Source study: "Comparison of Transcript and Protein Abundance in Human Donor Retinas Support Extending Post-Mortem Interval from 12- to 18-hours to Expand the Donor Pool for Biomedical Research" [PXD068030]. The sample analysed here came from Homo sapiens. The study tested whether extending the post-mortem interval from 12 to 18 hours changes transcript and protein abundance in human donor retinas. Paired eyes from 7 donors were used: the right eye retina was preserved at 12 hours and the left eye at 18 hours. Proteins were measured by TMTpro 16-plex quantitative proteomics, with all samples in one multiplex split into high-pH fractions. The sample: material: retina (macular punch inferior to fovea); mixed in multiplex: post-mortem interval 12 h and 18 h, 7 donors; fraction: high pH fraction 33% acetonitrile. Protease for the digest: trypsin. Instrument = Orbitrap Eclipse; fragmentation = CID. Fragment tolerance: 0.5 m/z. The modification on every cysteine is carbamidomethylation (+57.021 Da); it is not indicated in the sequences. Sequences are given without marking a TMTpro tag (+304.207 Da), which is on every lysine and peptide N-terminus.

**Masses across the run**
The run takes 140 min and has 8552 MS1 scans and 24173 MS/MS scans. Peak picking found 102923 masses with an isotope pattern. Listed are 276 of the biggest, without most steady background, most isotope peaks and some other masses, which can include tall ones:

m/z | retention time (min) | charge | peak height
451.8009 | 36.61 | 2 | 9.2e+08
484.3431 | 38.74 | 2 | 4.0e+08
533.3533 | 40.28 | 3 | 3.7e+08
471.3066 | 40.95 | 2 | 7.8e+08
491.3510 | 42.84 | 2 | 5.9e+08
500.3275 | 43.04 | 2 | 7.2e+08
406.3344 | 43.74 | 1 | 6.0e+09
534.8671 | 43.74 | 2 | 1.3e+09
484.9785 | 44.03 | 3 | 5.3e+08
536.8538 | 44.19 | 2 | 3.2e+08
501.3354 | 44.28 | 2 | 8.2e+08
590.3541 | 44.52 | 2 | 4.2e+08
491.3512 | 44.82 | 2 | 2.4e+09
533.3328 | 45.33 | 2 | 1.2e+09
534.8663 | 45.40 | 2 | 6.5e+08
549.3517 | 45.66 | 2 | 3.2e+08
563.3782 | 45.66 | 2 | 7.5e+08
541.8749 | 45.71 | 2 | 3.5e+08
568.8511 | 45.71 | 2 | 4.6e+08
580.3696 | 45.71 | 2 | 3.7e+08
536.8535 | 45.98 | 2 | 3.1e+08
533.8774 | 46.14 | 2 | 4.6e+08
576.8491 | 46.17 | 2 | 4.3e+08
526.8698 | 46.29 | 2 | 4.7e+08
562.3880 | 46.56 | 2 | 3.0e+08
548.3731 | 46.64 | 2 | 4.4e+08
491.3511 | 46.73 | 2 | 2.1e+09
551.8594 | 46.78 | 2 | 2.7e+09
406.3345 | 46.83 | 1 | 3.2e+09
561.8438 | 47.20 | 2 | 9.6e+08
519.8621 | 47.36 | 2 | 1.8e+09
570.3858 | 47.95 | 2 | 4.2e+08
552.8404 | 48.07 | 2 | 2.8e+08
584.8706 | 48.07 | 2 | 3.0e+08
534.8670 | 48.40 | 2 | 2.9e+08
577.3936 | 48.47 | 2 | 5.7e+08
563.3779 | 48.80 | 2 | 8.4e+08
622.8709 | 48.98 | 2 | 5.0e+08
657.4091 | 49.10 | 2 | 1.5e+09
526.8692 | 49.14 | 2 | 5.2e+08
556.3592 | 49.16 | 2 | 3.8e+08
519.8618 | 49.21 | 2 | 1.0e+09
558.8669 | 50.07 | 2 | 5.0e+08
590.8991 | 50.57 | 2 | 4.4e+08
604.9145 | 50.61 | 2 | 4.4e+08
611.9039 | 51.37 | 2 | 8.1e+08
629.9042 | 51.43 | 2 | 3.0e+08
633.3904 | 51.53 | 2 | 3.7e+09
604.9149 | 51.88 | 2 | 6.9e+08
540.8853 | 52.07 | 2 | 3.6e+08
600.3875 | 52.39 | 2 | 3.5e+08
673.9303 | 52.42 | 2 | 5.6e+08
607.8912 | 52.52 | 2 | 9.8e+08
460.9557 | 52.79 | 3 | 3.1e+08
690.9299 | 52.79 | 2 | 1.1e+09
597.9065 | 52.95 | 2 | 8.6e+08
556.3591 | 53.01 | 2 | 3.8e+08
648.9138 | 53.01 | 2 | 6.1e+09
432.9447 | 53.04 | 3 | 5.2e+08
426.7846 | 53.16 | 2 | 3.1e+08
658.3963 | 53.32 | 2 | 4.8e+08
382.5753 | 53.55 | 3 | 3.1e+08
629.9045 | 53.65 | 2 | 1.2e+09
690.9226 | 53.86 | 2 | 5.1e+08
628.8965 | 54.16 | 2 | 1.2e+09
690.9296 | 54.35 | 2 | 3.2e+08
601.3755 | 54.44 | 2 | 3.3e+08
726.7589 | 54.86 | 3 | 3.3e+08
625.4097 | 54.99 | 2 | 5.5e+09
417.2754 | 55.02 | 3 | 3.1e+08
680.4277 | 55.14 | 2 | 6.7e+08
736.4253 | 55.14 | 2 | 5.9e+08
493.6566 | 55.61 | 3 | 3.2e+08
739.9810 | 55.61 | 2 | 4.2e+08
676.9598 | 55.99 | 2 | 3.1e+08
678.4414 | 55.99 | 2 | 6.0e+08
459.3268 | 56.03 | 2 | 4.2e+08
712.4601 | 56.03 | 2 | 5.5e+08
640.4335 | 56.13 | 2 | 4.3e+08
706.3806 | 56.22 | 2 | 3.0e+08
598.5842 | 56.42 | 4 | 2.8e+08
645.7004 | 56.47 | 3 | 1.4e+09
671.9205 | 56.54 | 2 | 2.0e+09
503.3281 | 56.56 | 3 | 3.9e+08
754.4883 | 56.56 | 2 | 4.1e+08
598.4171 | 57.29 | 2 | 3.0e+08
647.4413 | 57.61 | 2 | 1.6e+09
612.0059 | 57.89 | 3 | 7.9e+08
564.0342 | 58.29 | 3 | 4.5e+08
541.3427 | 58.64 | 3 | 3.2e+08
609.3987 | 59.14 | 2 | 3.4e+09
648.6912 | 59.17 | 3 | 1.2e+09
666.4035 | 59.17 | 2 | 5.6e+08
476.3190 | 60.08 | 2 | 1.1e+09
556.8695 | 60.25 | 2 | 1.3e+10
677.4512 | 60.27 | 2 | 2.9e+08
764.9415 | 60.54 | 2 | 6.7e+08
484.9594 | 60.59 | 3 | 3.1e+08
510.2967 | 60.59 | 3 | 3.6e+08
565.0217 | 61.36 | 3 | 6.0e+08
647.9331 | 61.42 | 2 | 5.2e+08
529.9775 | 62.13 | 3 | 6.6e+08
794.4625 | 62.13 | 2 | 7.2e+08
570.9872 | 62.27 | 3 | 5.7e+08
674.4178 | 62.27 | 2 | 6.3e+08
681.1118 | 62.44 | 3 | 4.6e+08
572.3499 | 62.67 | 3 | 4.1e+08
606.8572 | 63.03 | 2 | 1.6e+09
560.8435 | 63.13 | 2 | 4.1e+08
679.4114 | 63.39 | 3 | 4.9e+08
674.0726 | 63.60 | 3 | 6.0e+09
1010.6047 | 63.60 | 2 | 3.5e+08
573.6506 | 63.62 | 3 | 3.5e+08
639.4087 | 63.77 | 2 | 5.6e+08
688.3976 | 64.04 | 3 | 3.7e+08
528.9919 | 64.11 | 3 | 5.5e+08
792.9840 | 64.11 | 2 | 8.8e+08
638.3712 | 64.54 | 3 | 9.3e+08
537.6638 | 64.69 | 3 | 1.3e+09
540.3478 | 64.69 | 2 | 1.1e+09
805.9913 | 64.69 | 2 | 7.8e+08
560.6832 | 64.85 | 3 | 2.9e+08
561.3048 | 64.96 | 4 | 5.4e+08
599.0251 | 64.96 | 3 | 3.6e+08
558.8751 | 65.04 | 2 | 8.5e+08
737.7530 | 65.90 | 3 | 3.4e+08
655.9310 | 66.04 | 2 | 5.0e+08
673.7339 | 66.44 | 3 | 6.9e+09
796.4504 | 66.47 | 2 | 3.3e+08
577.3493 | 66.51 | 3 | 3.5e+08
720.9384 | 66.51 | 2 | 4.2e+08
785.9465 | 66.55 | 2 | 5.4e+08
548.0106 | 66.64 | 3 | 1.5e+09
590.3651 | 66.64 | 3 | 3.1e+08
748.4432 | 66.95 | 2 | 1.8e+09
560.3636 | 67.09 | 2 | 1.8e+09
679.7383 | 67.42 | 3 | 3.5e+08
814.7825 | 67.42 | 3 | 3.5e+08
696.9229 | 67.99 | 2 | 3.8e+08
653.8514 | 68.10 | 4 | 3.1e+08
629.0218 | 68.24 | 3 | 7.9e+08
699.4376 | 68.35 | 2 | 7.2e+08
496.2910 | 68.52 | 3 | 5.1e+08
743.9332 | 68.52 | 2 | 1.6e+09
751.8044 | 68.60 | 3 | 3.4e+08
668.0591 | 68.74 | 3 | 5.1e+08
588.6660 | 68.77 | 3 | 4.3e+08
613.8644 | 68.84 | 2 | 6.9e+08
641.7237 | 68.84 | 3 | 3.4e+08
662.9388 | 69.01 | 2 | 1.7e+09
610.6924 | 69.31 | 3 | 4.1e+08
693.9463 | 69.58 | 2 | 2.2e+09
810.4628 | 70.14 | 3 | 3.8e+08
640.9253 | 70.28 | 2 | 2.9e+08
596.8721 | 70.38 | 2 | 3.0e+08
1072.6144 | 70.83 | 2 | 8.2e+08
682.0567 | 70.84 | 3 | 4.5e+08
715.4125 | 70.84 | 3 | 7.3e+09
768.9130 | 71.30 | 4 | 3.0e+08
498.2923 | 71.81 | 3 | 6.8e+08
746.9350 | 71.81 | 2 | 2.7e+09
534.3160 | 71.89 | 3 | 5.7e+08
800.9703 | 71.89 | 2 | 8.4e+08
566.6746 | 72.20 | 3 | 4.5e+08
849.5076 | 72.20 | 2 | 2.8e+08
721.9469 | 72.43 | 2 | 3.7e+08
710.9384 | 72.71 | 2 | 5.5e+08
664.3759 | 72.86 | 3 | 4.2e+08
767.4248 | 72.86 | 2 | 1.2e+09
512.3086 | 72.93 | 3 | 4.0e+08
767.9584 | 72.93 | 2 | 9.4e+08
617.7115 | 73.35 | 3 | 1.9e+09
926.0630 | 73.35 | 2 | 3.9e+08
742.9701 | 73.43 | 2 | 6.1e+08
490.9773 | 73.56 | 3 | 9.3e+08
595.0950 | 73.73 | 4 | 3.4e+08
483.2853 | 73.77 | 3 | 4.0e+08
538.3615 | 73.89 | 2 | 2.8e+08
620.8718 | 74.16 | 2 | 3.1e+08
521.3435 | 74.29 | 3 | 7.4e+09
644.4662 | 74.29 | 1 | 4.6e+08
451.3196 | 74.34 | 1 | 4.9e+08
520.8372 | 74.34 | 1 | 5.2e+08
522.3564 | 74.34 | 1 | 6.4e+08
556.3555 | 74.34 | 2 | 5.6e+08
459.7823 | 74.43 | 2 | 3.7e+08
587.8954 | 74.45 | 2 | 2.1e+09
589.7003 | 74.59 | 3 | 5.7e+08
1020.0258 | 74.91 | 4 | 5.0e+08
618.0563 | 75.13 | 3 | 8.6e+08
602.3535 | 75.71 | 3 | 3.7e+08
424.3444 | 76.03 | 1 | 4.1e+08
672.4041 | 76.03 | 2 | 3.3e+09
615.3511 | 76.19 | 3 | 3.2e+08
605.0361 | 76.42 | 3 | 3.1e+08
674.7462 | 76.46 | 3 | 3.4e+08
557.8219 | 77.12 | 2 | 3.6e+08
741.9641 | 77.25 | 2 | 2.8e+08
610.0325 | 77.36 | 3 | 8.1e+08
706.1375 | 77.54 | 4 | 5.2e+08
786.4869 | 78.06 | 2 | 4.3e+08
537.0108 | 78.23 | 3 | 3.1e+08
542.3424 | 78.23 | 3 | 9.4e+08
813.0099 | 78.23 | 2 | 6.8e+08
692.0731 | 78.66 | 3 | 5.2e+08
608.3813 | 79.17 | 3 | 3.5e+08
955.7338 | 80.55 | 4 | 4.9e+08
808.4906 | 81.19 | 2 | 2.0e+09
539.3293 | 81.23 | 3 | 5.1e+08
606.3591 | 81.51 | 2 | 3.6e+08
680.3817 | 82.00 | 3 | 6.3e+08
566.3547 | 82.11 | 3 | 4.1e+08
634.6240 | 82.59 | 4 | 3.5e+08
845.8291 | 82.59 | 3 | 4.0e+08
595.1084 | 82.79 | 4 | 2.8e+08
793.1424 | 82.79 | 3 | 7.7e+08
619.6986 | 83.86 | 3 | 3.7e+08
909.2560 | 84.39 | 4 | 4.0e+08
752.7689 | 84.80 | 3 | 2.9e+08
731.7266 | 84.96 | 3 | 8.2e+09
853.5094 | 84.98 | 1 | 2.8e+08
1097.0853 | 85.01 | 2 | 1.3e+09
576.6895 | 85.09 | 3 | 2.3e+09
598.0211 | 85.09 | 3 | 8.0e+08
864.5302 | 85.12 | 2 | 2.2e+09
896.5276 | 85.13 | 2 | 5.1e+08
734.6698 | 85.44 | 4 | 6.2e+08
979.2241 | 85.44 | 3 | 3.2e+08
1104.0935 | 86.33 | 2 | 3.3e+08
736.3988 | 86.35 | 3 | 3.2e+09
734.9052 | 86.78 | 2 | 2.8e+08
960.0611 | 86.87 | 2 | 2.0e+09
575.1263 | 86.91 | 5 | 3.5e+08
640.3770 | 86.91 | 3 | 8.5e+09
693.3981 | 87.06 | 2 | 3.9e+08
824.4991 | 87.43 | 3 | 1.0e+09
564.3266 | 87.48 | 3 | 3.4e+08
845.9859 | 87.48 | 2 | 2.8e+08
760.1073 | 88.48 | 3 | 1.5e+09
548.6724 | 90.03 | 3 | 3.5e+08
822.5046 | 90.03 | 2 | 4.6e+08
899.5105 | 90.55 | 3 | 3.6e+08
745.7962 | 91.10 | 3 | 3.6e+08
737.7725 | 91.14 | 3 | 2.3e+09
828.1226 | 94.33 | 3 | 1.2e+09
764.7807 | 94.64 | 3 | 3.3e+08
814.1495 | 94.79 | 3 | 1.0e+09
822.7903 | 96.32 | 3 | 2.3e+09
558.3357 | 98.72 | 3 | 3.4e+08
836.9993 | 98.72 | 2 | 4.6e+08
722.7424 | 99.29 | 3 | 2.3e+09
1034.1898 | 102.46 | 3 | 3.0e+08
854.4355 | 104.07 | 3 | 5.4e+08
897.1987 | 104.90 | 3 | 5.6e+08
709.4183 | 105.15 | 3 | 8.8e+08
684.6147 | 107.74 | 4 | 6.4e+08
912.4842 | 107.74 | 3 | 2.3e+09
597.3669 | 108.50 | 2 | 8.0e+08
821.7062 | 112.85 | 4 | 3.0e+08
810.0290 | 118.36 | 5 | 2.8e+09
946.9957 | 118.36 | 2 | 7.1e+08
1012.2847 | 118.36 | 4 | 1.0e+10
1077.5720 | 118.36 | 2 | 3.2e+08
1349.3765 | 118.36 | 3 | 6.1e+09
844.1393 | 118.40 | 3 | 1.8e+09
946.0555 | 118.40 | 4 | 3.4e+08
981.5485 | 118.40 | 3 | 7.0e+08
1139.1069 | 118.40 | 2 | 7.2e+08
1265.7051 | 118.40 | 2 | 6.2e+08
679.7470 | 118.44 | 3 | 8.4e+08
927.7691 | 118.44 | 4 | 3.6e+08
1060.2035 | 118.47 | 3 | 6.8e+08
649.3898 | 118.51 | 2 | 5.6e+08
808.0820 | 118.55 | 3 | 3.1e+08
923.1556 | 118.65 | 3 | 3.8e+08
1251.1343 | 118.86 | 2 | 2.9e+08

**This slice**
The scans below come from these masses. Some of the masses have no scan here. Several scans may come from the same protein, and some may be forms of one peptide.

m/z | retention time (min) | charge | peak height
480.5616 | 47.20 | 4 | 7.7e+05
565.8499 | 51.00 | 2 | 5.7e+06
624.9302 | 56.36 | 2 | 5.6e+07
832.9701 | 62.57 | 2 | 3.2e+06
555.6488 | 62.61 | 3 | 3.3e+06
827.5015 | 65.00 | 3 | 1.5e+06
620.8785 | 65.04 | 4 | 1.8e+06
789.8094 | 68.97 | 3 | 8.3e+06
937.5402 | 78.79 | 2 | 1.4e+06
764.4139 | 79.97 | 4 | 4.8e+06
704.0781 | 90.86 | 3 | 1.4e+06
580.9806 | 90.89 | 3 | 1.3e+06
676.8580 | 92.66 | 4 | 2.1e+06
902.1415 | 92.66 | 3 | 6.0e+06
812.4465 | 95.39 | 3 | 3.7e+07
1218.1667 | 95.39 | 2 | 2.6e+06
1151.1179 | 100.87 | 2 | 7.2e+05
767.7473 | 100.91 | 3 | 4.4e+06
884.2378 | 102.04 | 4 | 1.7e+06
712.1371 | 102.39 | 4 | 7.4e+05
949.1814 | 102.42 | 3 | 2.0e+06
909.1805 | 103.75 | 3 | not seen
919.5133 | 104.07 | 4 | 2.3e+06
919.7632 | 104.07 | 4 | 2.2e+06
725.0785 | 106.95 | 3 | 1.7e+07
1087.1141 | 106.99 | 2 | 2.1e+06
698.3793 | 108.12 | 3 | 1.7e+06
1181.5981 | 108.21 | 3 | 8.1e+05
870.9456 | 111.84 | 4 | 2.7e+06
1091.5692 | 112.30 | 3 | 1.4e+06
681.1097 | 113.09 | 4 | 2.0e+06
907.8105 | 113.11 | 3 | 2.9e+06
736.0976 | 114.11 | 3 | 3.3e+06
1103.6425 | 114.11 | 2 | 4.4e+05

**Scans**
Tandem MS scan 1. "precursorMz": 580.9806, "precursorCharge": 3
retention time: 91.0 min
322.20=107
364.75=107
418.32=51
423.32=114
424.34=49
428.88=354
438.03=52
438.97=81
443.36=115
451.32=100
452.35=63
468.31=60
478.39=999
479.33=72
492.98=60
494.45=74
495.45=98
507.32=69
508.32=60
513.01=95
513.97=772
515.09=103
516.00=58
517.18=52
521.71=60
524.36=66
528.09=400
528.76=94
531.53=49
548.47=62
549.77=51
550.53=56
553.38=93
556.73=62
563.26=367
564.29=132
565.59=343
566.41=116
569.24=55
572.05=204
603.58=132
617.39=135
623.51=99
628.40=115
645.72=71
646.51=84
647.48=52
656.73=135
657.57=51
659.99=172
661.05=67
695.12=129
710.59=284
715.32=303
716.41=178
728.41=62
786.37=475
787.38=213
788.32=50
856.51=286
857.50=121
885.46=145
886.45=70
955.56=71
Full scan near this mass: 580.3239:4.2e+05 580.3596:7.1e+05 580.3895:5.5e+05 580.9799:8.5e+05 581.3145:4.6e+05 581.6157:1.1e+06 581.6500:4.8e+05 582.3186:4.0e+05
Proposed peptide: LFYQVAEYTFR
Probability correct: 0.99
From: N-acylglucosamine 2-epimerase (RENBP, P51606)
Fragment annotation: y2 at 322.20, y3 at 423.32, y5 at 715.32, y6 at 786.37, y7 at 885.46, y7^2 at 443.36, y8^2 at 507.32, b1 at 418.32, b3 at 728.41, b4 at 856.51, b4^2 at 428.88, b5 at 955.56, b5^2 at 478.39, b6^2 at 513.97, b8^2 at 659.99, b9^2 at 710.59, y5 iso1 at 716.41, y6 iso1 at 787.38, b4 iso1 at 857.50, y7 iso1 at 886.45

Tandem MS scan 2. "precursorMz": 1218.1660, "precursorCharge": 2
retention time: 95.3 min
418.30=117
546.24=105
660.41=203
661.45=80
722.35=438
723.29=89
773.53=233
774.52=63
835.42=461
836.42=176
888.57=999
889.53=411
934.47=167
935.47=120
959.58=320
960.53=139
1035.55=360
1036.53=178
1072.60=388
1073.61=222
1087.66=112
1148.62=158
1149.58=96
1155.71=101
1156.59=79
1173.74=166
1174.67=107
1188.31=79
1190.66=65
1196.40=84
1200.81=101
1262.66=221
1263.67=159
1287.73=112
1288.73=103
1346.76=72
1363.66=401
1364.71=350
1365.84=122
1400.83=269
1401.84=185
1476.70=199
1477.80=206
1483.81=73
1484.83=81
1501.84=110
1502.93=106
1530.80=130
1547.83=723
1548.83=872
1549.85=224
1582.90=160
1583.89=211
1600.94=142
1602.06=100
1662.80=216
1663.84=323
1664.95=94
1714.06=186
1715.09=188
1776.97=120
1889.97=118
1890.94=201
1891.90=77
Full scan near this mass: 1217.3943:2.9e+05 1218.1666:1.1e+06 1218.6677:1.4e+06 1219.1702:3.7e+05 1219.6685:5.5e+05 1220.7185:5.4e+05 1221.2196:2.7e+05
Proposed peptide: LQNLDALTNLTVLSMQSNR
Probability correct: 0.99
From: Protein phosphatase 1 regulatory subunit 7 (PPP1R7, Q15435)
Fragment annotation: y6 at 722.35, y7 at 835.42, y8 at 934.47, y9 at 1035.55, y10 at 1148.62, y11 at 1262.66, y12 at 1363.66, y13 at 1476.70, y14 at 1547.83, y15 at 1662.80, y17 at 1889.97, b1 at 418.30, b2 at 546.24, b3 at 660.41, b4 at 773.53, b6 at 959.58, b7 at 1072.60, b8 at 1173.74, b9 at 1287.73, b10 at 1400.83, b11 at 1501.84, b12 at 1600.94, b13 at 1714.06, y12-17 at 1346.76, y14-17 at 1530.80, b8-18 at 1155.71, b11-18 at 1483.81, b11-17 at 1484.83, b12-18 at 1582.90, b12-17 at 1583.89, b5 or y16^2 at 888.57, b3 iso1 at 661.45, y6 iso1 at 723.29, y7 iso1 at 836.42, y8 iso1 at 935.47, b6 iso1 at 960.53, y9 iso1 at 1036.53, b7 iso1 at 1073.61, y10 iso1 at 1149.58, b8 iso1 at 1174.67, y11 iso1 at 1263.67, b9 iso1 at 1288.73, y12 iso1 at 1364.71, b10 iso1 at 1401.84, y13 iso1 at 1477.80, b11 iso1 at 1502.93, b12 iso1 at 1602.06, b13 iso1 at 1715.09

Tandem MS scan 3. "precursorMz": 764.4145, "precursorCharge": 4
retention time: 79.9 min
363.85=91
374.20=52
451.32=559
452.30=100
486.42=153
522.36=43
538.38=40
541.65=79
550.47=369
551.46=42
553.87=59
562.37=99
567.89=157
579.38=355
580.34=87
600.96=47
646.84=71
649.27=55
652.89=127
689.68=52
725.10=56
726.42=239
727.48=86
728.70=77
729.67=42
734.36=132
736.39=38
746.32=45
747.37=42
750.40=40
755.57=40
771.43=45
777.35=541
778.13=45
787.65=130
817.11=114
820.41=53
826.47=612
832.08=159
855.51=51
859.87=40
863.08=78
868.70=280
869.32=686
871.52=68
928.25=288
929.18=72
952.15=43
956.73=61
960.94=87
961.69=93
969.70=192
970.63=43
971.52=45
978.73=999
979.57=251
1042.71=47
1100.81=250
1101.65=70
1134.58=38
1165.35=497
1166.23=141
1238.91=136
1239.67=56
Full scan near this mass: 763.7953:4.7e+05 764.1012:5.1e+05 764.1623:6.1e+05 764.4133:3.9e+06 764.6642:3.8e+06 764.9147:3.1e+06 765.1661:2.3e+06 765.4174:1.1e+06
Proposed peptide: LHEATDYPWRPALTPFEFQK
Probability correct: 0.99
From: Laminin subunit gamma-1 (LAMC1, P11047)
Fragment annotation: y1 at 451.32, y2 at 579.38, y3 at 726.42, y3^2 at 363.85, y4 at 855.51, y6^2 at 550.47, y7^2 at 600.96, y13^2 at 960.94, y14^2 at 1042.71, b4 at 755.57, b6 at 971.52, b6^2 at 486.42, b7 at 1134.58, b7^2 at 567.89, b10^2 at 787.65, b12^2 at 871.52, b13^2 at 928.25, b14^2 at 978.73, b14^3 at 652.89, b16^2 at 1100.81, b16^3 at 734.36, b17^2 at 1165.35, b17^3 at 777.35, b18^2 at 1238.91, b18^3 at 826.47, y2-17 at 562.37, b14-18^2 at 969.70, y1 iso1 at 452.30, y2 iso1 at 580.34, y3 iso1 at 727.48

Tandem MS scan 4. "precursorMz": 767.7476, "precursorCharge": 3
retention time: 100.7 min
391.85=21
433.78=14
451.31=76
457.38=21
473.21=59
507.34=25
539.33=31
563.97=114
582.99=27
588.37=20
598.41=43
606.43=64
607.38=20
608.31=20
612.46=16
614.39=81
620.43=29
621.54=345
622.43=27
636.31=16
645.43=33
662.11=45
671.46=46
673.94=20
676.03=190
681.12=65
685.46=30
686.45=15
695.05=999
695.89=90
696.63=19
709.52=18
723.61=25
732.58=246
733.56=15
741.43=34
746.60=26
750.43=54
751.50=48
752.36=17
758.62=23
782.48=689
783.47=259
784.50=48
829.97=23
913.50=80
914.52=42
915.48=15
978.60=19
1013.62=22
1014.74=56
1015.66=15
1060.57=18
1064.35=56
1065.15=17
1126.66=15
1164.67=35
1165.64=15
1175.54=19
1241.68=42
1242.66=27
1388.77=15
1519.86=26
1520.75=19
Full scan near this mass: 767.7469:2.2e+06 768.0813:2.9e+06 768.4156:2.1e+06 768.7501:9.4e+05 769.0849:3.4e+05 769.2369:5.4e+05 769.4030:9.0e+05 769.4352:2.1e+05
Proposed peptide: TSIYPFLDFMPSPQVVR
Probability correct: 0.99
From: Biotinidase (BTD, P43251)
Fragment annotation: y5 at 598.41, y6 at 685.46, y7 at 782.48, y7^2 at 391.85, y8 at 913.50, y8^2 at 457.38, y9 at 1060.57, b3 at 606.43, b6 at 1013.62, b7 at 1126.66, b7^2 at 563.97, b8 at 1241.68, b8^2 at 621.54, b9 at 1388.77, b9^2 at 695.05, b10 at 1519.86, b15^2 at 1014.74, a4 at 741.43, b3 iso1 at 607.38, y6 iso1 at 686.45, y7 iso1 at 783.47, y8 iso1 at 914.52, b8 iso1 at 1242.66, b10 iso1 at 1520.75

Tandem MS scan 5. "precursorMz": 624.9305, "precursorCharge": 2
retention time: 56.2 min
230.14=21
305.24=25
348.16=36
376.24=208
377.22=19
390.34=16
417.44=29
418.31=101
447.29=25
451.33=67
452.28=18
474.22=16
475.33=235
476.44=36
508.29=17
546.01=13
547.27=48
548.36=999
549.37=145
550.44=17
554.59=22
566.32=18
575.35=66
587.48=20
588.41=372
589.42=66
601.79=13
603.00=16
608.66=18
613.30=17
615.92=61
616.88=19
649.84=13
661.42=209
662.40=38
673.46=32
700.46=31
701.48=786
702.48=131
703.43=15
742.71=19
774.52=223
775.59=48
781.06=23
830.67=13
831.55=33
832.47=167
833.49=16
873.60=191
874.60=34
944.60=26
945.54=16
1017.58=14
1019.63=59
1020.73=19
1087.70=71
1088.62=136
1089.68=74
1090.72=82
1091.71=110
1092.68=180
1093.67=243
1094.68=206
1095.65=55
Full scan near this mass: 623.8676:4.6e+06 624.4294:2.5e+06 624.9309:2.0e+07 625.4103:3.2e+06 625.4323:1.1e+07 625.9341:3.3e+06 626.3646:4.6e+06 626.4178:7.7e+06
Proposed peptide: no confident match

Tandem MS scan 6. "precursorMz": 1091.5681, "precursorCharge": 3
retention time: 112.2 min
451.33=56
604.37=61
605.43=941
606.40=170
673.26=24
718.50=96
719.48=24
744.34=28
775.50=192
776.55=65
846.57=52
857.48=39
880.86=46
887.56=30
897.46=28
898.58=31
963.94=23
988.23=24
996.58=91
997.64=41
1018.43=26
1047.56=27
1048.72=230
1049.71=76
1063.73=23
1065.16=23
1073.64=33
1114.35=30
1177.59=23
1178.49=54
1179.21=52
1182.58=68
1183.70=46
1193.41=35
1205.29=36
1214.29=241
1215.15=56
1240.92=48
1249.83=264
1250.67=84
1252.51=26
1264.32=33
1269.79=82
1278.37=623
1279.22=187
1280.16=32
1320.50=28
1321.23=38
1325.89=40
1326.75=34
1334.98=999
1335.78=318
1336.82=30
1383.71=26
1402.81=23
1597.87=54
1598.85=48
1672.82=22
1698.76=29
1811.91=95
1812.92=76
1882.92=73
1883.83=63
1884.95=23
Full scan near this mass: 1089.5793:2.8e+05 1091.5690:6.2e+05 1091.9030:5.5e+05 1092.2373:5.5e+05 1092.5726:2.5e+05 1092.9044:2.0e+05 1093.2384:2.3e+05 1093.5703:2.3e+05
Proposed peptide: WQYDVWSNDVTLANVMEAAGLPGK
Probability correct: 0.99
From: Adenylate cyclase type 1 (ADCY1, Q08828)
Fragment annotation: y1 at 451.33, y3 at 605.43, y4 at 718.50, y5 at 775.50, y6 at 846.57, y9 at 1177.59, b4 at 897.46, b5 at 996.58, b6 at 1182.58, b8 at 1383.71, b10 at 1597.87, b11 at 1698.76, b12 at 1811.91, b13 at 1882.92, b15^2 at 1048.72, b18^2 at 1214.29, b19^2 at 1249.83, b20^2 at 1278.37, b21^2 at 1334.98, b18-18^2 at 1205.29, b23-18^2 at 1402.81, y3 iso1 at 606.40, y4 iso1 at 719.48, y5 iso1 at 776.55, b5 iso1 at 997.64, b6 iso1 at 1183.70, b10 iso1 at 1598.85, b12 iso1 at 1812.92, b13 iso1 at 1883.83

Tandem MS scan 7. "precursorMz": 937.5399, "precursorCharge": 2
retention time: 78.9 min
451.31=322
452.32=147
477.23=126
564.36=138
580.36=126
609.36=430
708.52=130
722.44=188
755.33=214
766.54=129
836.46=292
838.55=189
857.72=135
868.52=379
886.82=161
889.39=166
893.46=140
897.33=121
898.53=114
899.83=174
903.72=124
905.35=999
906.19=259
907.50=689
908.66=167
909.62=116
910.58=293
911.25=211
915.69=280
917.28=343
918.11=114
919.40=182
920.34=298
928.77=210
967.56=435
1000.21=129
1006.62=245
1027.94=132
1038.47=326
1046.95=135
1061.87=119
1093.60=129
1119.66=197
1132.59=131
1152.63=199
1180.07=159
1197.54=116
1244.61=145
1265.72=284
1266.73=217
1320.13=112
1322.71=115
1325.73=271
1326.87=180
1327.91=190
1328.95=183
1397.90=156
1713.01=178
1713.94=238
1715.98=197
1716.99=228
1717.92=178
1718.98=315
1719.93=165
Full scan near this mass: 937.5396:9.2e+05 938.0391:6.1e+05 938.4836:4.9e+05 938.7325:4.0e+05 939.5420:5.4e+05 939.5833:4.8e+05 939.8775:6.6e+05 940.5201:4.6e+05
Proposed peptide: GDMFLVANLGTK
Probability correct: 0.99
From: Biotinidase (BTD, P43251)
Fragment annotation: y1 at 451.31, y3 at 609.36, y4 at 722.44, y5 at 836.46, y6 at 907.50, y7 at 1006.62, y8 at 1119.66, y9 at 1266.73, y10 at 1397.90, b2 at 477.23, b4 at 755.33, b5 at 868.52, b6 at 967.56, b7 at 1038.47, b8 at 1152.63, b9 at 1265.72, b10 at 1322.71, a3 at 580.36, precursor-18^2 at 928.77, y6 iso1 at 908.66

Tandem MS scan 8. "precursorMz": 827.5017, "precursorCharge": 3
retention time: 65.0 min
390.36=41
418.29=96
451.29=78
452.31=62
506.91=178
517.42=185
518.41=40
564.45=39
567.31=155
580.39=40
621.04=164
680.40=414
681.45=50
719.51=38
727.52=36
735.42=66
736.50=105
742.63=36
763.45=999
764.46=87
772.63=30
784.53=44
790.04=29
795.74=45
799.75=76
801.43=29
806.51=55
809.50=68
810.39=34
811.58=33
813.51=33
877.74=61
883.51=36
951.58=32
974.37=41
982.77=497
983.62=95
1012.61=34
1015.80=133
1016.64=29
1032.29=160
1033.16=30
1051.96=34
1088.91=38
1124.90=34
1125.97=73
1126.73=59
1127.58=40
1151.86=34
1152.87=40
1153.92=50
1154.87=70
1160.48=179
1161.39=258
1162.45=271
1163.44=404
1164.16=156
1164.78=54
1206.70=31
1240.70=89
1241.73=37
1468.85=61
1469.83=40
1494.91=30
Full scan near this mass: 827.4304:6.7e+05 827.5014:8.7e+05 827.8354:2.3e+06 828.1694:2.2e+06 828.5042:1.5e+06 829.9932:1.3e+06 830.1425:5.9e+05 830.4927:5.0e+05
Proposed peptide: LVPLGVNQDLDKEK
Probability correct: 0.99
From: Peregrin (BRPF1, P55201)
Fragment annotation: y1 at 451.29, y2 at 580.39, y3 at 1012.61, y3^2 at 506.91, y4^2 at 564.45, y7^2 at 742.63, y10^2 at 877.74, y12^2 at 982.77, y13^2 at 1032.29, b1 at 418.29, b2 at 517.42, b4 at 727.52, b5 at 784.53, b6 at 883.51, b11 at 1468.85, b13^2 at 1015.80, a1 at 390.36, b9^2 or y5^2 at 621.04, b9 or y5 at 1240.70, b2 iso1 at 518.41, b11 iso1 at 1469.83

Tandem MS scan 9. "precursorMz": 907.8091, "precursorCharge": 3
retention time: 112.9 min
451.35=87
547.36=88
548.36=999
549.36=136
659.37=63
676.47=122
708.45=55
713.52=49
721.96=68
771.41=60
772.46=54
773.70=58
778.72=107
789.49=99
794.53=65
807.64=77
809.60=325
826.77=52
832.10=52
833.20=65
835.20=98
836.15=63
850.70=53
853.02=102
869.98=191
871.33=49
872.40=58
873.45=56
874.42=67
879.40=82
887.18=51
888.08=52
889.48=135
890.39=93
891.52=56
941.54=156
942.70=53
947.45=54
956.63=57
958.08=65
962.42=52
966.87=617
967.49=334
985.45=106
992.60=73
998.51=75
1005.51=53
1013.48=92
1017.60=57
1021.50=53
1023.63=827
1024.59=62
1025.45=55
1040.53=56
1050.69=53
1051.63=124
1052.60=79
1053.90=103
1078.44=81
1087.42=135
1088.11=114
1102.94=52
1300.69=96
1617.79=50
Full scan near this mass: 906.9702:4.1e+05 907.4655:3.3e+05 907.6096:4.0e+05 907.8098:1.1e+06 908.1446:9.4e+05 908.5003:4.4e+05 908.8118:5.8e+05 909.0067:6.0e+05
Proposed peptide: M[Oxidation]FTAGIDLMDMASDILQPK
Probability correct: 0.90
Also possible: MFTAGIDLM[Oxidation]DMASDILQPK [0.10]
The site of the modification is ambiguous.
From: Delta(3,5)-Delta(2,4)-dienoyl-CoA isomerase, mitochondrial (ECH1, Q13011)
Fragment annotation under the best match: y1 at 451.35, y2 at 548.36, y3 at 676.47, y4 at 789.49, y6 at 1017.60, y14^2 at 947.45, b4 at 771.41, b6 at 941.54, b9 at 1300.69, b10^2 at 708.45, b12 at 1617.79, b12^2 at 809.60, b13^2 at 853.02, b15^2 at 966.87, b16^2 at 1023.63, b17^2 at 1087.42, y3-17 at 659.37, b15-18^2 at 958.08, y2 iso1 at 549.36, b6 iso1 at 942.70

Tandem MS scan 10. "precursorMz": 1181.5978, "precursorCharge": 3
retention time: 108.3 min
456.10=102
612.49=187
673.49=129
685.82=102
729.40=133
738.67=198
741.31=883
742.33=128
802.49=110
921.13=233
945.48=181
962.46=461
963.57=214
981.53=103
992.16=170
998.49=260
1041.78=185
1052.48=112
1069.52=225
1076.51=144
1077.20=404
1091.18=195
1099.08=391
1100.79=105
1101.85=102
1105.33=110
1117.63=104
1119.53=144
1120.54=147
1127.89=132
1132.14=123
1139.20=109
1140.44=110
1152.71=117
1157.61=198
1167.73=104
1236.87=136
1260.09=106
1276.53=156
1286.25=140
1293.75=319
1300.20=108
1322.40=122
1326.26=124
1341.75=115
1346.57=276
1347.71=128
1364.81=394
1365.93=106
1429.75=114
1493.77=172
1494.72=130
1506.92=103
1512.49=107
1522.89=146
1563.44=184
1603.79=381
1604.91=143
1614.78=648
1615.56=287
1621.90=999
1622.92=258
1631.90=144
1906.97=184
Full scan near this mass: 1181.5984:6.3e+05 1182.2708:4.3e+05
Proposed peptide: LLAAGQLADALSQFHAAVDGDPDNYIAYYR
Probability correct: 0.99
From: DnaJ homolog subfamily C member 3 (DNAJC3, Q13217)
Fragment annotation: y7 at 962.46, y8 at 1077.20, y11 at 1346.57, y14 at 1631.90, y28^2 at 1506.92, y29^2 at 1563.44, b4 at 673.49, b9 at 1157.61, b11 at 1341.75, b15^2 at 921.13, b17^2 at 992.16, b18^2 at 1041.78, b19^2 at 1099.08, b20^2 at 1127.89, b25^2 at 1429.75, b28^2 at 1603.79, y7-17 at 945.48, y7 iso1 at 963.57, y11 iso1 at 1347.71

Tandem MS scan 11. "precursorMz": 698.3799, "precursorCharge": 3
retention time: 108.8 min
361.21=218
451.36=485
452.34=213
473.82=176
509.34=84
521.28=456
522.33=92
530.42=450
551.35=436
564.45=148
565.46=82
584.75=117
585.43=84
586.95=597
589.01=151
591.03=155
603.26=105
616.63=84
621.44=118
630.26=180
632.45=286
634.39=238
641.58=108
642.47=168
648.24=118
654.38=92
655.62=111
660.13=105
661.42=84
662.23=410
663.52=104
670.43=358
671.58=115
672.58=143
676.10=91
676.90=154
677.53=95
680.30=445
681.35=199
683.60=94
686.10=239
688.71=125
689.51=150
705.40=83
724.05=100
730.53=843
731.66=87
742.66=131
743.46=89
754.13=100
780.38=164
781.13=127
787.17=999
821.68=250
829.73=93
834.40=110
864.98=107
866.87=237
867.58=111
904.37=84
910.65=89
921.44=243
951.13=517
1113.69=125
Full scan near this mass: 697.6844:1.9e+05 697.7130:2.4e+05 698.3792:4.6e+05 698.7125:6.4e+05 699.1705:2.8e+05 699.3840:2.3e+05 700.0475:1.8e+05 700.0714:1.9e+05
Proposed peptide: GTSGPLELLSEALCSVR
Probability correct: 0.99
From: Phospholipid-transporting ATPase ABCA7 (ABCA7, Q8IZY2)
Fragment annotation: y3 at 361.21, y4 at 521.28, y5 at 634.39, y6 at 705.40, y7 at 834.40, y8 at 921.44, b8^2 at 530.42, b9^2 at 586.95, b12^2 at 730.53, b13^2 at 787.17, b15^2 at 910.65, b16-18^2 at 951.13, y16^2 or b14^2 at 866.87

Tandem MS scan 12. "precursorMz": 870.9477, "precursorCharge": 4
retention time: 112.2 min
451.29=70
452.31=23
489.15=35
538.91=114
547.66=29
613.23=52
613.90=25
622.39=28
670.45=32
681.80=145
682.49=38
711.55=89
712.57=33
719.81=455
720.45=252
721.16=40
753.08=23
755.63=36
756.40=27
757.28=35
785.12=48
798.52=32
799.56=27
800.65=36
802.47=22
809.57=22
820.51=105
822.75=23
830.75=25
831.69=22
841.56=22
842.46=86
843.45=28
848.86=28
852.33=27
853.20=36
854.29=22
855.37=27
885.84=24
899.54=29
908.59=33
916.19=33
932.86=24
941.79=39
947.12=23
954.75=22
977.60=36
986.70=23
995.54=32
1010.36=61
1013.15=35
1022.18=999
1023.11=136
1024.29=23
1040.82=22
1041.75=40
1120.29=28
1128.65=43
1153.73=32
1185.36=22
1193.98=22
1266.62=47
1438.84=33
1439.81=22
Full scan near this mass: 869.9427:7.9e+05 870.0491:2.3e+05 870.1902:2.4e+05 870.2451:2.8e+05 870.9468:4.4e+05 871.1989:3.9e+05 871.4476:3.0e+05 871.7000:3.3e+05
Proposed peptide: VDYILSVMNVPDFDFPPEFYEHAK
Probability correct: 0.99
From: Guanine nucleotide-binding protein G(s) subunit alpha isoforms short (GNAS, P63092)
Fragment annotation: y1 at 451.29, y9^2 at 711.55, y11^2 at 842.46, y12^2 at 916.19, y14^2 at 1022.18, y14^3 at 681.80, y16^2 at 1128.65, b3 at 682.49, b5 at 908.59, b6 at 995.54, b10 at 1438.84, b6-18 at 977.60, b7-18^2 at 538.91, b10^2 or b16^3 at 719.81, y1 iso1 at 452.31, b10 iso1 at 1439.81

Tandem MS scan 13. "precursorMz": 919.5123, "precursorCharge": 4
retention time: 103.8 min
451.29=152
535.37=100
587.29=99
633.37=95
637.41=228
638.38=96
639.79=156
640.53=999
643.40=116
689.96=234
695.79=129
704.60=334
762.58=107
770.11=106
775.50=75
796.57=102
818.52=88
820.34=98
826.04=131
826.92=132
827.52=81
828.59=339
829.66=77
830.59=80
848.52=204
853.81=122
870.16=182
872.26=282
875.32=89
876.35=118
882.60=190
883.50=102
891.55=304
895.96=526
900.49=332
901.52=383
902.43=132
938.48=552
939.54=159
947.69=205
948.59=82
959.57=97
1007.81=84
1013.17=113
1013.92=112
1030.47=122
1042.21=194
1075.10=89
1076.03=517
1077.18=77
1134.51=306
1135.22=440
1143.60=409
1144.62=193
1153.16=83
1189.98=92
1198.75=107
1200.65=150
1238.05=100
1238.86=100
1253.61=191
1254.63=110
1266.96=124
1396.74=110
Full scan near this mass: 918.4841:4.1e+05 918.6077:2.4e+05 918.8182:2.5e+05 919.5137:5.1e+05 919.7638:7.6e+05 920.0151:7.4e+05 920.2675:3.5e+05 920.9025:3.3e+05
Proposed peptide: EAQYYAIGPLLEQLENMQPLKGEK
Probability correct: 0.99
From: BTB/POZ domain-containing protein KCTD7 (KCTD7, Q96MP8)
Fragment annotation: y1 at 451.29, y3 at 637.41, y4^2 at 535.37, y6^2 at 640.53, y7^2 at 704.60, y8^2 at 770.11, y16^3 at 826.04, y17^2 at 1266.96, b3 at 633.37, b4 at 796.57, b5 at 959.57, b6 at 1030.47, b7 at 1143.60, b8 at 1200.65, b14^2 at 947.69, b17^2 at 1134.51, b18^2 at 1198.75, b14-18^2 at 938.48, b12^2 or y9^2 at 826.92, y16^2 or b19-18^2 at 1238.05, y3 iso1 at 638.38, b7 iso1 at 1144.62

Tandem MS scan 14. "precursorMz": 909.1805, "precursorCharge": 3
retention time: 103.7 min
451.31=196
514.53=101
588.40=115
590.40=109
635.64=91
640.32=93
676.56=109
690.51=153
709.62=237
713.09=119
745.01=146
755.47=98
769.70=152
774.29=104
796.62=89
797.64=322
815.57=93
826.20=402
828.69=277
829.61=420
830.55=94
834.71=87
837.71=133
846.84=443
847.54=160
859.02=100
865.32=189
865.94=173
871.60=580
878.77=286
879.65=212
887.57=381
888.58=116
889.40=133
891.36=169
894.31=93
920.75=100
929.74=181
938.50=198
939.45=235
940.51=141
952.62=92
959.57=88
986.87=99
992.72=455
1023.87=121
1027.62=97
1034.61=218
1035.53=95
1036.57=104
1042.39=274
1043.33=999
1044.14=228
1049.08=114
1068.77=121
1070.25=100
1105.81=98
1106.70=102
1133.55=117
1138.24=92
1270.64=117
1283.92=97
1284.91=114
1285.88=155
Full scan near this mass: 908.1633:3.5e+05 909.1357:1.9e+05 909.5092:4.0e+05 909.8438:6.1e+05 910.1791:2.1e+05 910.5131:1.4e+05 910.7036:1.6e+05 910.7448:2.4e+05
Proposed peptide: IATPQIVINYAMFLEEHK
Probability correct: 0.90
From: Pre-mRNA-splicing factor SYF1 (XAB2, Q9HCS7)
Fragment annotation: y1 at 451.31, y2 at 588.40, y5 at 959.57, y6 at 1106.70, y15^2 at 1068.77, b3 at 590.40, b5 at 815.57, b7 at 1027.62, b10^2 at 709.62, b11^2 at 745.01, b17^2 at 1138.24

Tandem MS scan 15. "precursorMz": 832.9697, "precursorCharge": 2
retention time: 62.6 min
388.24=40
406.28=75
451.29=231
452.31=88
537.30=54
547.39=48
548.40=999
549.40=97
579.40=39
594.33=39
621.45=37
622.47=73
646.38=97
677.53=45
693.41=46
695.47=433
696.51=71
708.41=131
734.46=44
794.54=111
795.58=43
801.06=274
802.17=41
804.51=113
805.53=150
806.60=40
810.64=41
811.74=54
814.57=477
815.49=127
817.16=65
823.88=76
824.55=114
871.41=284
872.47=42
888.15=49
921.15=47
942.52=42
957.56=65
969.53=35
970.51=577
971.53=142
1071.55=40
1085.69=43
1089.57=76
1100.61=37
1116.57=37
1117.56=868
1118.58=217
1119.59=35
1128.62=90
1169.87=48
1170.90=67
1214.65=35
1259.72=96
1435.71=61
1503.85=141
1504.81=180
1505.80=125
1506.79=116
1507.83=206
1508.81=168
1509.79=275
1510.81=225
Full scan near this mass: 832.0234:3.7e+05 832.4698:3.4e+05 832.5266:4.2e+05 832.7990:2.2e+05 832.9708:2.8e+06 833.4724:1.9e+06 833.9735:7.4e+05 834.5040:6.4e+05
Proposed peptide: TMGNYVFPK
Probability correct: 0.99
From: Sodium- and chloride-dependent GABA transporter 1 (SLC6A1, P30531)
Fragment annotation: y1 at 451.29, y2 at 548.40, y3 at 695.47, y4 at 794.54, y5 at 957.56, y6 at 1071.55, y7 at 1128.62, y8 at 1259.72, b1 at 406.28, b2 at 537.30, b3 at 594.33, b4 at 708.41, b5 at 871.41, b6 at 970.51, b7 at 1117.56, b8 at 1214.65, y3-18 at 677.53, b7-17 at 1100.61, a6 at 942.52, a7 at 1089.57, y1 iso1 at 452.31, y2 iso1 at 549.40, y3 iso1 at 696.51, y4 iso1 at 795.58, b5 iso1 at 872.47, b6 iso1 at 971.53, b7 iso1 at 1118.58

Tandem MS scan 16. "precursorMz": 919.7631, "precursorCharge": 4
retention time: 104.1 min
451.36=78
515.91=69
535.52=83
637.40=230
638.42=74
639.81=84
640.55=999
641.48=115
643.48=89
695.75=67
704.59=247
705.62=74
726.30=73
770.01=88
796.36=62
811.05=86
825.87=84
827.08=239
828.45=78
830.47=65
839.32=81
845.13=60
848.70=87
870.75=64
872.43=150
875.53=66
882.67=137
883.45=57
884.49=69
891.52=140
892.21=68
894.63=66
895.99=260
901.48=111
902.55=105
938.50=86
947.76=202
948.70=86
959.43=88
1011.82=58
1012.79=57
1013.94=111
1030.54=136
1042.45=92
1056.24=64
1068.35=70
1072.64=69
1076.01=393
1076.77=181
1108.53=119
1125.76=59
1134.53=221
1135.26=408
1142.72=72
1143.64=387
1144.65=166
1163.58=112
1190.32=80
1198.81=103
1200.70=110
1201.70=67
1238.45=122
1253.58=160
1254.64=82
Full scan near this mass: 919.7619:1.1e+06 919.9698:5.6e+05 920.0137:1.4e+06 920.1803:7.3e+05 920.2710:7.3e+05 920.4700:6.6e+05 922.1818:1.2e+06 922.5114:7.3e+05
Proposed peptide: EAQYYAIGPLLEQLENMQPLKGEK with an M+1 precursor
Probability correct: 0.99
From: BTB/POZ domain-containing protein KCTD7 (KCTD7, Q96MP8)
Fragment annotation: y1 at 451.36, y3 at 637.40, y4^2 at 535.52, y6^2 at 640.55, y7^2 at 704.59, y8^2 at 770.01, b4 at 796.36, b5 at 959.43, b6 at 1030.54, b7 at 1143.64, b8 at 1200.70, b14^2 at 947.76, b17^2 at 1134.53, b18^2 at 1198.81, b14-18^2 at 938.50, b12^2 or y9^2 at 827.08, y16^2 or b19-18^2 at 1238.45, y3 iso1 at 638.42, b7 iso1 at 1144.65, b8 iso1 at 1201.70

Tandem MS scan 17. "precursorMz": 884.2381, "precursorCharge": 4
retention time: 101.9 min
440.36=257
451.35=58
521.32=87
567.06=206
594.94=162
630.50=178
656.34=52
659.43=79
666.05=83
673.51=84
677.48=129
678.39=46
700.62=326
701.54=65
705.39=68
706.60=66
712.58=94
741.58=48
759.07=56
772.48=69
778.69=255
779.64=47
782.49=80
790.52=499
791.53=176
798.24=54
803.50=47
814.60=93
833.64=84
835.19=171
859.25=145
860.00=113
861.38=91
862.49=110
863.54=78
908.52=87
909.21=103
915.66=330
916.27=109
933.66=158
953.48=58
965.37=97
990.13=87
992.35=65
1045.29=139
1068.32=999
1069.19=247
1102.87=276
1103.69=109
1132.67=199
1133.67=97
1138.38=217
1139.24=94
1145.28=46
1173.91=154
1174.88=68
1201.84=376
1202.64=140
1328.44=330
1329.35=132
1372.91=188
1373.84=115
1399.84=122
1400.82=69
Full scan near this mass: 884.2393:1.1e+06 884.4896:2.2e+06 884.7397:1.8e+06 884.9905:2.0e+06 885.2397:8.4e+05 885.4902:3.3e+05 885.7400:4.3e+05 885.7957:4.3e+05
Proposed peptide: ASLTLPDDAAADCLFLRPGLPGVPPFLLHR
Probability correct: 0.99
From: Putative hydrolase DDAH2 (DDAH2, O95865)
Fragment annotation: y6 at 782.49, y7^2 at 440.36, y10 at 1132.67, y10^2 at 567.06, y13 at 1399.84, y13^2 at 700.62, y14^2 at 778.69, y15^2 at 835.19, y16^2 at 908.52, y17^2 at 965.37, y18^2 at 1045.29, y19^2 at 1102.87, y20^2 at 1138.38, y21^2 at 1173.91, y25^2 at 1372.91, y25^3 at 915.66, y26^3 at 953.48, b4 at 677.48, b5 at 790.52, b15^2 at 933.66, b16^2 at 990.13, b17^2 at 1068.32, b19^2 at 1145.28, b20^2 at 1201.84, b23^2 at 1328.44, y4-17 at 521.32, y7-17 at 862.49, b4-18 at 659.43, b5-18 at 772.48, b4 iso1 at 678.39, b5 iso1 at 791.53, y7-17 iso1 at 863.54, y10 iso1 at 1133.67, y13 iso1 at 1400.82

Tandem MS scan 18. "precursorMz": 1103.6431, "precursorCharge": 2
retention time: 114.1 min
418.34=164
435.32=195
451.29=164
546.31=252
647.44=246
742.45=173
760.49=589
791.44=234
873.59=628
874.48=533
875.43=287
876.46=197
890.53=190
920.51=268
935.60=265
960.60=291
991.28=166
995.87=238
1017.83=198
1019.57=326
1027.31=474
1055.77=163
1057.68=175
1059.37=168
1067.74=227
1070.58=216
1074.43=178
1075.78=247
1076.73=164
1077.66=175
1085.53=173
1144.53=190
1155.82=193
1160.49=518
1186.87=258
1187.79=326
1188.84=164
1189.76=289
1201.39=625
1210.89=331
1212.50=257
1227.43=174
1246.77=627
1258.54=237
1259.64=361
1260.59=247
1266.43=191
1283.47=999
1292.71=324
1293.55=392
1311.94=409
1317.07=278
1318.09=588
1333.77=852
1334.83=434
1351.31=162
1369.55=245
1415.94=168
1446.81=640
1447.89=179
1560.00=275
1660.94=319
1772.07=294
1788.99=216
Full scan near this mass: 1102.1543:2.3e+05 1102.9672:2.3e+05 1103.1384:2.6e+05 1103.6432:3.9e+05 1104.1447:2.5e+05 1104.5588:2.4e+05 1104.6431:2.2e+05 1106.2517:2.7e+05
Proposed peptide: LQTLISGAVVEQLDFLR
Probability correct: 0.99
From: Phosphorylase b kinase regulatory subunit beta (PHKB, Q93100)
Fragment annotation: y3 at 435.32, y6 at 791.44, y7 at 920.51, y8 at 1019.57, y10 at 1189.76, y11 at 1246.77, y12 at 1333.77, y13 at 1446.81, y14 at 1560.00, y15 at 1660.94, y16 at 1788.99, b1 at 418.34, b2 at 546.31, b3 at 647.44, b4 at 760.49, b5 at 873.59, b6 at 960.60, b9 at 1187.79, b11 at 1415.94, b14 at 1772.07, b4-18 at 742.45, b8-18 at 1070.58, b9 iso1 at 1188.84, y12 iso1 at 1334.83, y13 iso1 at 1447.89

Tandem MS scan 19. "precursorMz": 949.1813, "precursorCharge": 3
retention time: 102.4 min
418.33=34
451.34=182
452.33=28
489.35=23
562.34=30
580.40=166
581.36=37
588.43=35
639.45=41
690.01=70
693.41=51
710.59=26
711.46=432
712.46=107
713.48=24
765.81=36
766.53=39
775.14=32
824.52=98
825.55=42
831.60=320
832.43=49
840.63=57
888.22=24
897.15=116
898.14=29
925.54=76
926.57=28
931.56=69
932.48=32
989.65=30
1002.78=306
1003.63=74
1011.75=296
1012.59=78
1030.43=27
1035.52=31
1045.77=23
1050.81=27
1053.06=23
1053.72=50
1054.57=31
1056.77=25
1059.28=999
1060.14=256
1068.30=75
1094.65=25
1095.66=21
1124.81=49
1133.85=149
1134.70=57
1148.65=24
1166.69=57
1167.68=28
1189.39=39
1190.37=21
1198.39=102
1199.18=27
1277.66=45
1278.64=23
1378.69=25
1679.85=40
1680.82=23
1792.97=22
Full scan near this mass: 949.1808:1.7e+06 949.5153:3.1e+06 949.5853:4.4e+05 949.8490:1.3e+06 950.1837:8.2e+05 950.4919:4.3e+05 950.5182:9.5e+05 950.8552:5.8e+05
Proposed peptide: IAVGSCNGDVTSTILQTIMEK
Probability correct: 0.99
From: 26S proteasome non-ATPase regulatory subunit 2 (PSMD2, Q13200)
Fragment annotation: y1 at 451.34, y2 at 580.40, y3 at 711.46, y4 at 824.52, y5 at 925.54, y6 at 1053.72, y7 at 1166.69, b1 at 418.33, b2 at 489.35, b3 at 588.43, b10 at 1277.66, b10^2 at 639.45, b11 at 1378.69, b11^2 at 690.01, b14 at 1679.85, b14^2 at 840.63, b15 at 1792.97, b15^2 at 897.15, b17^2 at 1011.75, b18^2 at 1068.30, b19^2 at 1133.85, b20^2 at 1198.39, y2-18 at 562.34, y3-18 at 693.41, y7-18 at 1148.65, b14-18^2 at 831.60, b17-18^2 at 1002.78, b18-18^2 at 1059.28, y1 iso1 at 452.33, y2 iso1 at 581.36, y3 iso1 at 712.46, y5 iso1 at 926.57, y6 iso1 at 1054.57, y7 iso1 at 1167.68, b10 iso1 at 1278.64, b14 iso1 at 1680.82

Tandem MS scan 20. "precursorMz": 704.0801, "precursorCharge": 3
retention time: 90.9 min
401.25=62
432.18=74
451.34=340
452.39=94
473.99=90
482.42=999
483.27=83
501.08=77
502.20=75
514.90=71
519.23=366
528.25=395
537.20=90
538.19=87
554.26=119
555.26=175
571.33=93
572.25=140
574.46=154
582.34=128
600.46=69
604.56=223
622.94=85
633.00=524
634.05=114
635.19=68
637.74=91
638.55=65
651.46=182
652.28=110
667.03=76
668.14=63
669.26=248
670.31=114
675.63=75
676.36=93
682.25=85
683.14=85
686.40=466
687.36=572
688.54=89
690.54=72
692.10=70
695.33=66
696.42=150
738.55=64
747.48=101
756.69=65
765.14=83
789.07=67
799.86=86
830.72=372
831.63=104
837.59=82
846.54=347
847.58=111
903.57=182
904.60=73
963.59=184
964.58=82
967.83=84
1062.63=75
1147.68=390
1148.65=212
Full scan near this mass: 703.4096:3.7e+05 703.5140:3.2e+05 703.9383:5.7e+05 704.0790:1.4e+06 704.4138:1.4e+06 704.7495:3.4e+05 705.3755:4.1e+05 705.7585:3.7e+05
Proposed peptide: ELSLVGPFPGLNMK
Probability correct: 0.99
From: Probable serine carboxypeptidase CPVL (CPVL, Q9H3G5)
Fragment annotation: y1 at 451.34, y2 at 582.34, y3 at 696.42, y6 at 963.59, y6^2 at 482.42, y8^2 at 604.56, y9^2 at 633.00, b4 at 747.48, b5 at 846.54, b6 at 903.57, b7^2 at 501.08, b8 at 1147.68, b8^2 at 574.46, b9^2 at 622.94, b10^2 at 651.46, b12^2 at 765.14, b13^2 at 830.72, a2 at 519.23, y1 iso1 at 452.39, b5 iso1 at 847.58, b6 iso1 at 904.60, y6 iso1 at 964.58, b8 iso1 at 1148.65

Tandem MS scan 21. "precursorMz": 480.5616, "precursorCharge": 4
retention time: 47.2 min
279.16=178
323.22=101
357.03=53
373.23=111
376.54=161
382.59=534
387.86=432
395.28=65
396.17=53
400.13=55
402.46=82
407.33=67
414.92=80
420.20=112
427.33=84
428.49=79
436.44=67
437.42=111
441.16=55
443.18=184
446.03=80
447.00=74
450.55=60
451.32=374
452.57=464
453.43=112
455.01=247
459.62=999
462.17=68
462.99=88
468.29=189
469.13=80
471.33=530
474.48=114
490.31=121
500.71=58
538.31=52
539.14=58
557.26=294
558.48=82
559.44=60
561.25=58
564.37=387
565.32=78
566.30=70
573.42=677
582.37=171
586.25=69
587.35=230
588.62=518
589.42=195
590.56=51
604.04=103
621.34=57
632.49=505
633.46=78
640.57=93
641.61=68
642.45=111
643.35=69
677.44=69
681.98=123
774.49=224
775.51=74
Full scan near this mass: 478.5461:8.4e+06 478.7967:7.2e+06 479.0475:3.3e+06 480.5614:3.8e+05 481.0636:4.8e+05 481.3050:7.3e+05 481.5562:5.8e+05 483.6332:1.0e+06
Proposed peptide: N[Deamidated]HVGKPLLK
Probability correct: 0.98
From: Protein FAM98A (FAM98A, Q8NCA5) (or a close relative)
Fragment annotation: y1 at 451.32, y2 at 564.37, y3 at 677.44, y4 at 774.49, y4^2 at 387.86, y5^2 at 604.04, y6^2 at 632.49, y7^2 at 681.98, b1 at 420.20, b2 at 557.26, b2^2 at 279.16, b5^2 at 573.42, b5^3 at 382.59, b7^3 at 452.57, y2 iso1 at 565.32, y4 iso1 at 775.51

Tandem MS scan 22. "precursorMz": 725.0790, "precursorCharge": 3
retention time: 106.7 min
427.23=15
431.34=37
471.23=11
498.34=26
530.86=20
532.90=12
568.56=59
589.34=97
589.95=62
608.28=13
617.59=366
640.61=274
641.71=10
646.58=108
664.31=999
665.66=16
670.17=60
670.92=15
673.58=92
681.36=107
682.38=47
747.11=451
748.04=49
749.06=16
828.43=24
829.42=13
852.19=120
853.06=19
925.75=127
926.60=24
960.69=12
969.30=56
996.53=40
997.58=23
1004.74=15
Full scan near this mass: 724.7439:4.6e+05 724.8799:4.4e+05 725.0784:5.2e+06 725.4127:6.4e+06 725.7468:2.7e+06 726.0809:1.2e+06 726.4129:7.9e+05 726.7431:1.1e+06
Proposed peptide: KPDDLPAFPLFSAF
Probability correct: 0.99
From: Choline transporter-like protein 2 (SLC44A2, Q8IWA5)
Fragment annotation: y6 at 681.36, y7 at 828.43, y9 at 996.53, b5^2 at 589.34, b7^2 at 673.58, b8^2 at 747.11, b10^2 at 852.19, b11^2 at 925.75, b12^2 at 969.30, b7-18^2 or y6-17 at 664.31, y6 iso1 at 682.38, y7 iso1 at 829.42, y9 iso1 at 997.58

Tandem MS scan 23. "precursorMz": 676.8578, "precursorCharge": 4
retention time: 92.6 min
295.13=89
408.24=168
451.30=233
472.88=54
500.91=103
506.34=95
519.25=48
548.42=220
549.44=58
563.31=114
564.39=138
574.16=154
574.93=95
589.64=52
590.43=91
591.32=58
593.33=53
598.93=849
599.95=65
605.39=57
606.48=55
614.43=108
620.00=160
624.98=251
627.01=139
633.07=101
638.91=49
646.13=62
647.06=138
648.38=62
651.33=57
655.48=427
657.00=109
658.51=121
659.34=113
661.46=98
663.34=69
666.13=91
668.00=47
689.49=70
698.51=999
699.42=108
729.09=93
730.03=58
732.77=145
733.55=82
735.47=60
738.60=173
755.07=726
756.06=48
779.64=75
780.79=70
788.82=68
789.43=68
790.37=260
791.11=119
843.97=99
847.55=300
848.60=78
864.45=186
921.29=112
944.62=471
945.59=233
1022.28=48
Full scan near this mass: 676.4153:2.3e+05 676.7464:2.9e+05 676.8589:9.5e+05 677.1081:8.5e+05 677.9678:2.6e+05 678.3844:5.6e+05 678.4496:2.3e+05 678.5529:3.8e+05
Proposed peptide: LTSEEFNAIFTFYDKDR
Probability correct: 0.99
From: Calretinin (CALB2, P22676)
Fragment annotation: y5^2 at 500.91, y7^2 at 624.98, y8^2 at 698.51, y9^2 at 755.07, y10^2 at 790.37, y11^2 at 847.55, y12^2 at 921.29, y12^3 at 614.43, b2 at 519.25, b4 at 735.47, b5 at 864.45, b8^2 at 598.93, b9^2 at 655.48, b10^2 at 729.09, b11^2 at 779.64, b12-18^2 at 843.97

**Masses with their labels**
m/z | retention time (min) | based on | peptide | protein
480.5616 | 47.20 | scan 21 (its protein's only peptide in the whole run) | N[Deamidated]HVGKPLLK | FAM98A (or a close relative) (rests on one peptide)
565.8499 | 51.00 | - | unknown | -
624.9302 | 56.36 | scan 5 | unknown | -
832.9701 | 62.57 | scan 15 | TMGNYVFPK | SLC6A1
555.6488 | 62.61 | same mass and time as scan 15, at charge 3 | TMGNYVFPK | SLC6A1
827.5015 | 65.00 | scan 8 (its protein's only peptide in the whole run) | LVPLGVNQDLDKEK | BRPF1 (rests on one peptide)
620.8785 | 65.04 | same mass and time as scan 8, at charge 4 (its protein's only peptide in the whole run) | LVPLGVNQDLDKEK | BRPF1 (rests on one peptide)
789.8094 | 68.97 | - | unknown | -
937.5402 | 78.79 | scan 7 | GDMFLVANLGTK | BTD
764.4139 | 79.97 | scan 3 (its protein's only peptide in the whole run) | LHEATDYPWRPALTPFEFQK | LAMC1 (rests on one peptide)
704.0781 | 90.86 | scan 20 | ELSLVGPFPGLNMK | CPVL
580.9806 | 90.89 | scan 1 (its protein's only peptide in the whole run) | LFYQVAEYTFR | RENBP (rests on one peptide)
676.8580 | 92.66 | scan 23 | LTSEEFNAIFTFYDKDR | CALB2
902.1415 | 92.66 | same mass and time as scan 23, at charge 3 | LTSEEFNAIFTFYDKDR | CALB2
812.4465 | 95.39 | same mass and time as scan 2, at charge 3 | LQNLDALTNLTVLSMQSNR | PPP1R7
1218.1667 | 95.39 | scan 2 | LQNLDALTNLTVLSMQSNR | PPP1R7
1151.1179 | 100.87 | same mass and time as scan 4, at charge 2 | TSIYPFLDFMPSPQVVR | BTD
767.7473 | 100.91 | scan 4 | TSIYPFLDFMPSPQVVR | BTD
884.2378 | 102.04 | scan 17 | ASLTLPDDAAADCLFLRPGLPGVPPFLLHR | DDAH2
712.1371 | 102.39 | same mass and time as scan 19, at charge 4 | IAVGSCNGDVTSTILQTIMEK | PSMD2
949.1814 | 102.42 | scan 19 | IAVGSCNGDVTSTILQTIMEK | PSMD2
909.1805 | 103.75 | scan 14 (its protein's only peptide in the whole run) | IATPQIVINYAMFLEEHK | XAB2 (rests on one peptide)
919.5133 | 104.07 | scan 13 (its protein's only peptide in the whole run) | EAQYYAIGPLLEQLENMQPLKGEK | KCTD7 (rests on one peptide)
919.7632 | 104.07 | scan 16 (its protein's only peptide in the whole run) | EAQYYAIGPLLEQLENMQPLKGEK with an M+1 precursor | KCTD7 (rests on one peptide)
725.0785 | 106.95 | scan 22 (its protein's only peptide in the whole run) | KPDDLPAFPLFSAF | SLC44A2 (rests on one peptide)
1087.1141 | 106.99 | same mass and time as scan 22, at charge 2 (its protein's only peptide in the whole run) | KPDDLPAFPLFSAF | SLC44A2 (rests on one peptide)
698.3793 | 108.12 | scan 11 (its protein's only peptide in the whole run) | GTSGPLELLSEALCSVR | ABCA7 (rests on one peptide)
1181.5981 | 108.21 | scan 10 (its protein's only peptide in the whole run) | LLAAGQLADALSQFHAAVDGDPDNYIAYYR | DNAJC3 (rests on one peptide)
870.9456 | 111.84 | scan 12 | VDYILSVMNVPDFDFPPEFYEHAK | GNAS
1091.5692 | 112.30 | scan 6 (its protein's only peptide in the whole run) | WQYDVWSNDVTLANVMEAAGLPGK | ADCY1 (rests on one peptide)
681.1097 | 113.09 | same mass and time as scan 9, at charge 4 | M[Oxidation]FTAGIDLMDMASDILQPK (site uncertain) | ECH1
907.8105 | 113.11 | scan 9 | M[Oxidation]FTAGIDLMDMASDILQPK (site uncertain) | ECH1
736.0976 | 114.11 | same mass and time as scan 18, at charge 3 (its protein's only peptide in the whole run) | LQTLISGAVVEQLDFLR | PHKB (rests on one peptide)
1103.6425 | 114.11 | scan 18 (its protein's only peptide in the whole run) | LQTLISGAVVEQLDFLR | PHKB (rests on one peptide)

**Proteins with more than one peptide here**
- Scans 4 and 7: 2 peptides of Biotinidase (BTD, P43251). These scans cover residues 123-139 and 165-176 of its 543 residues.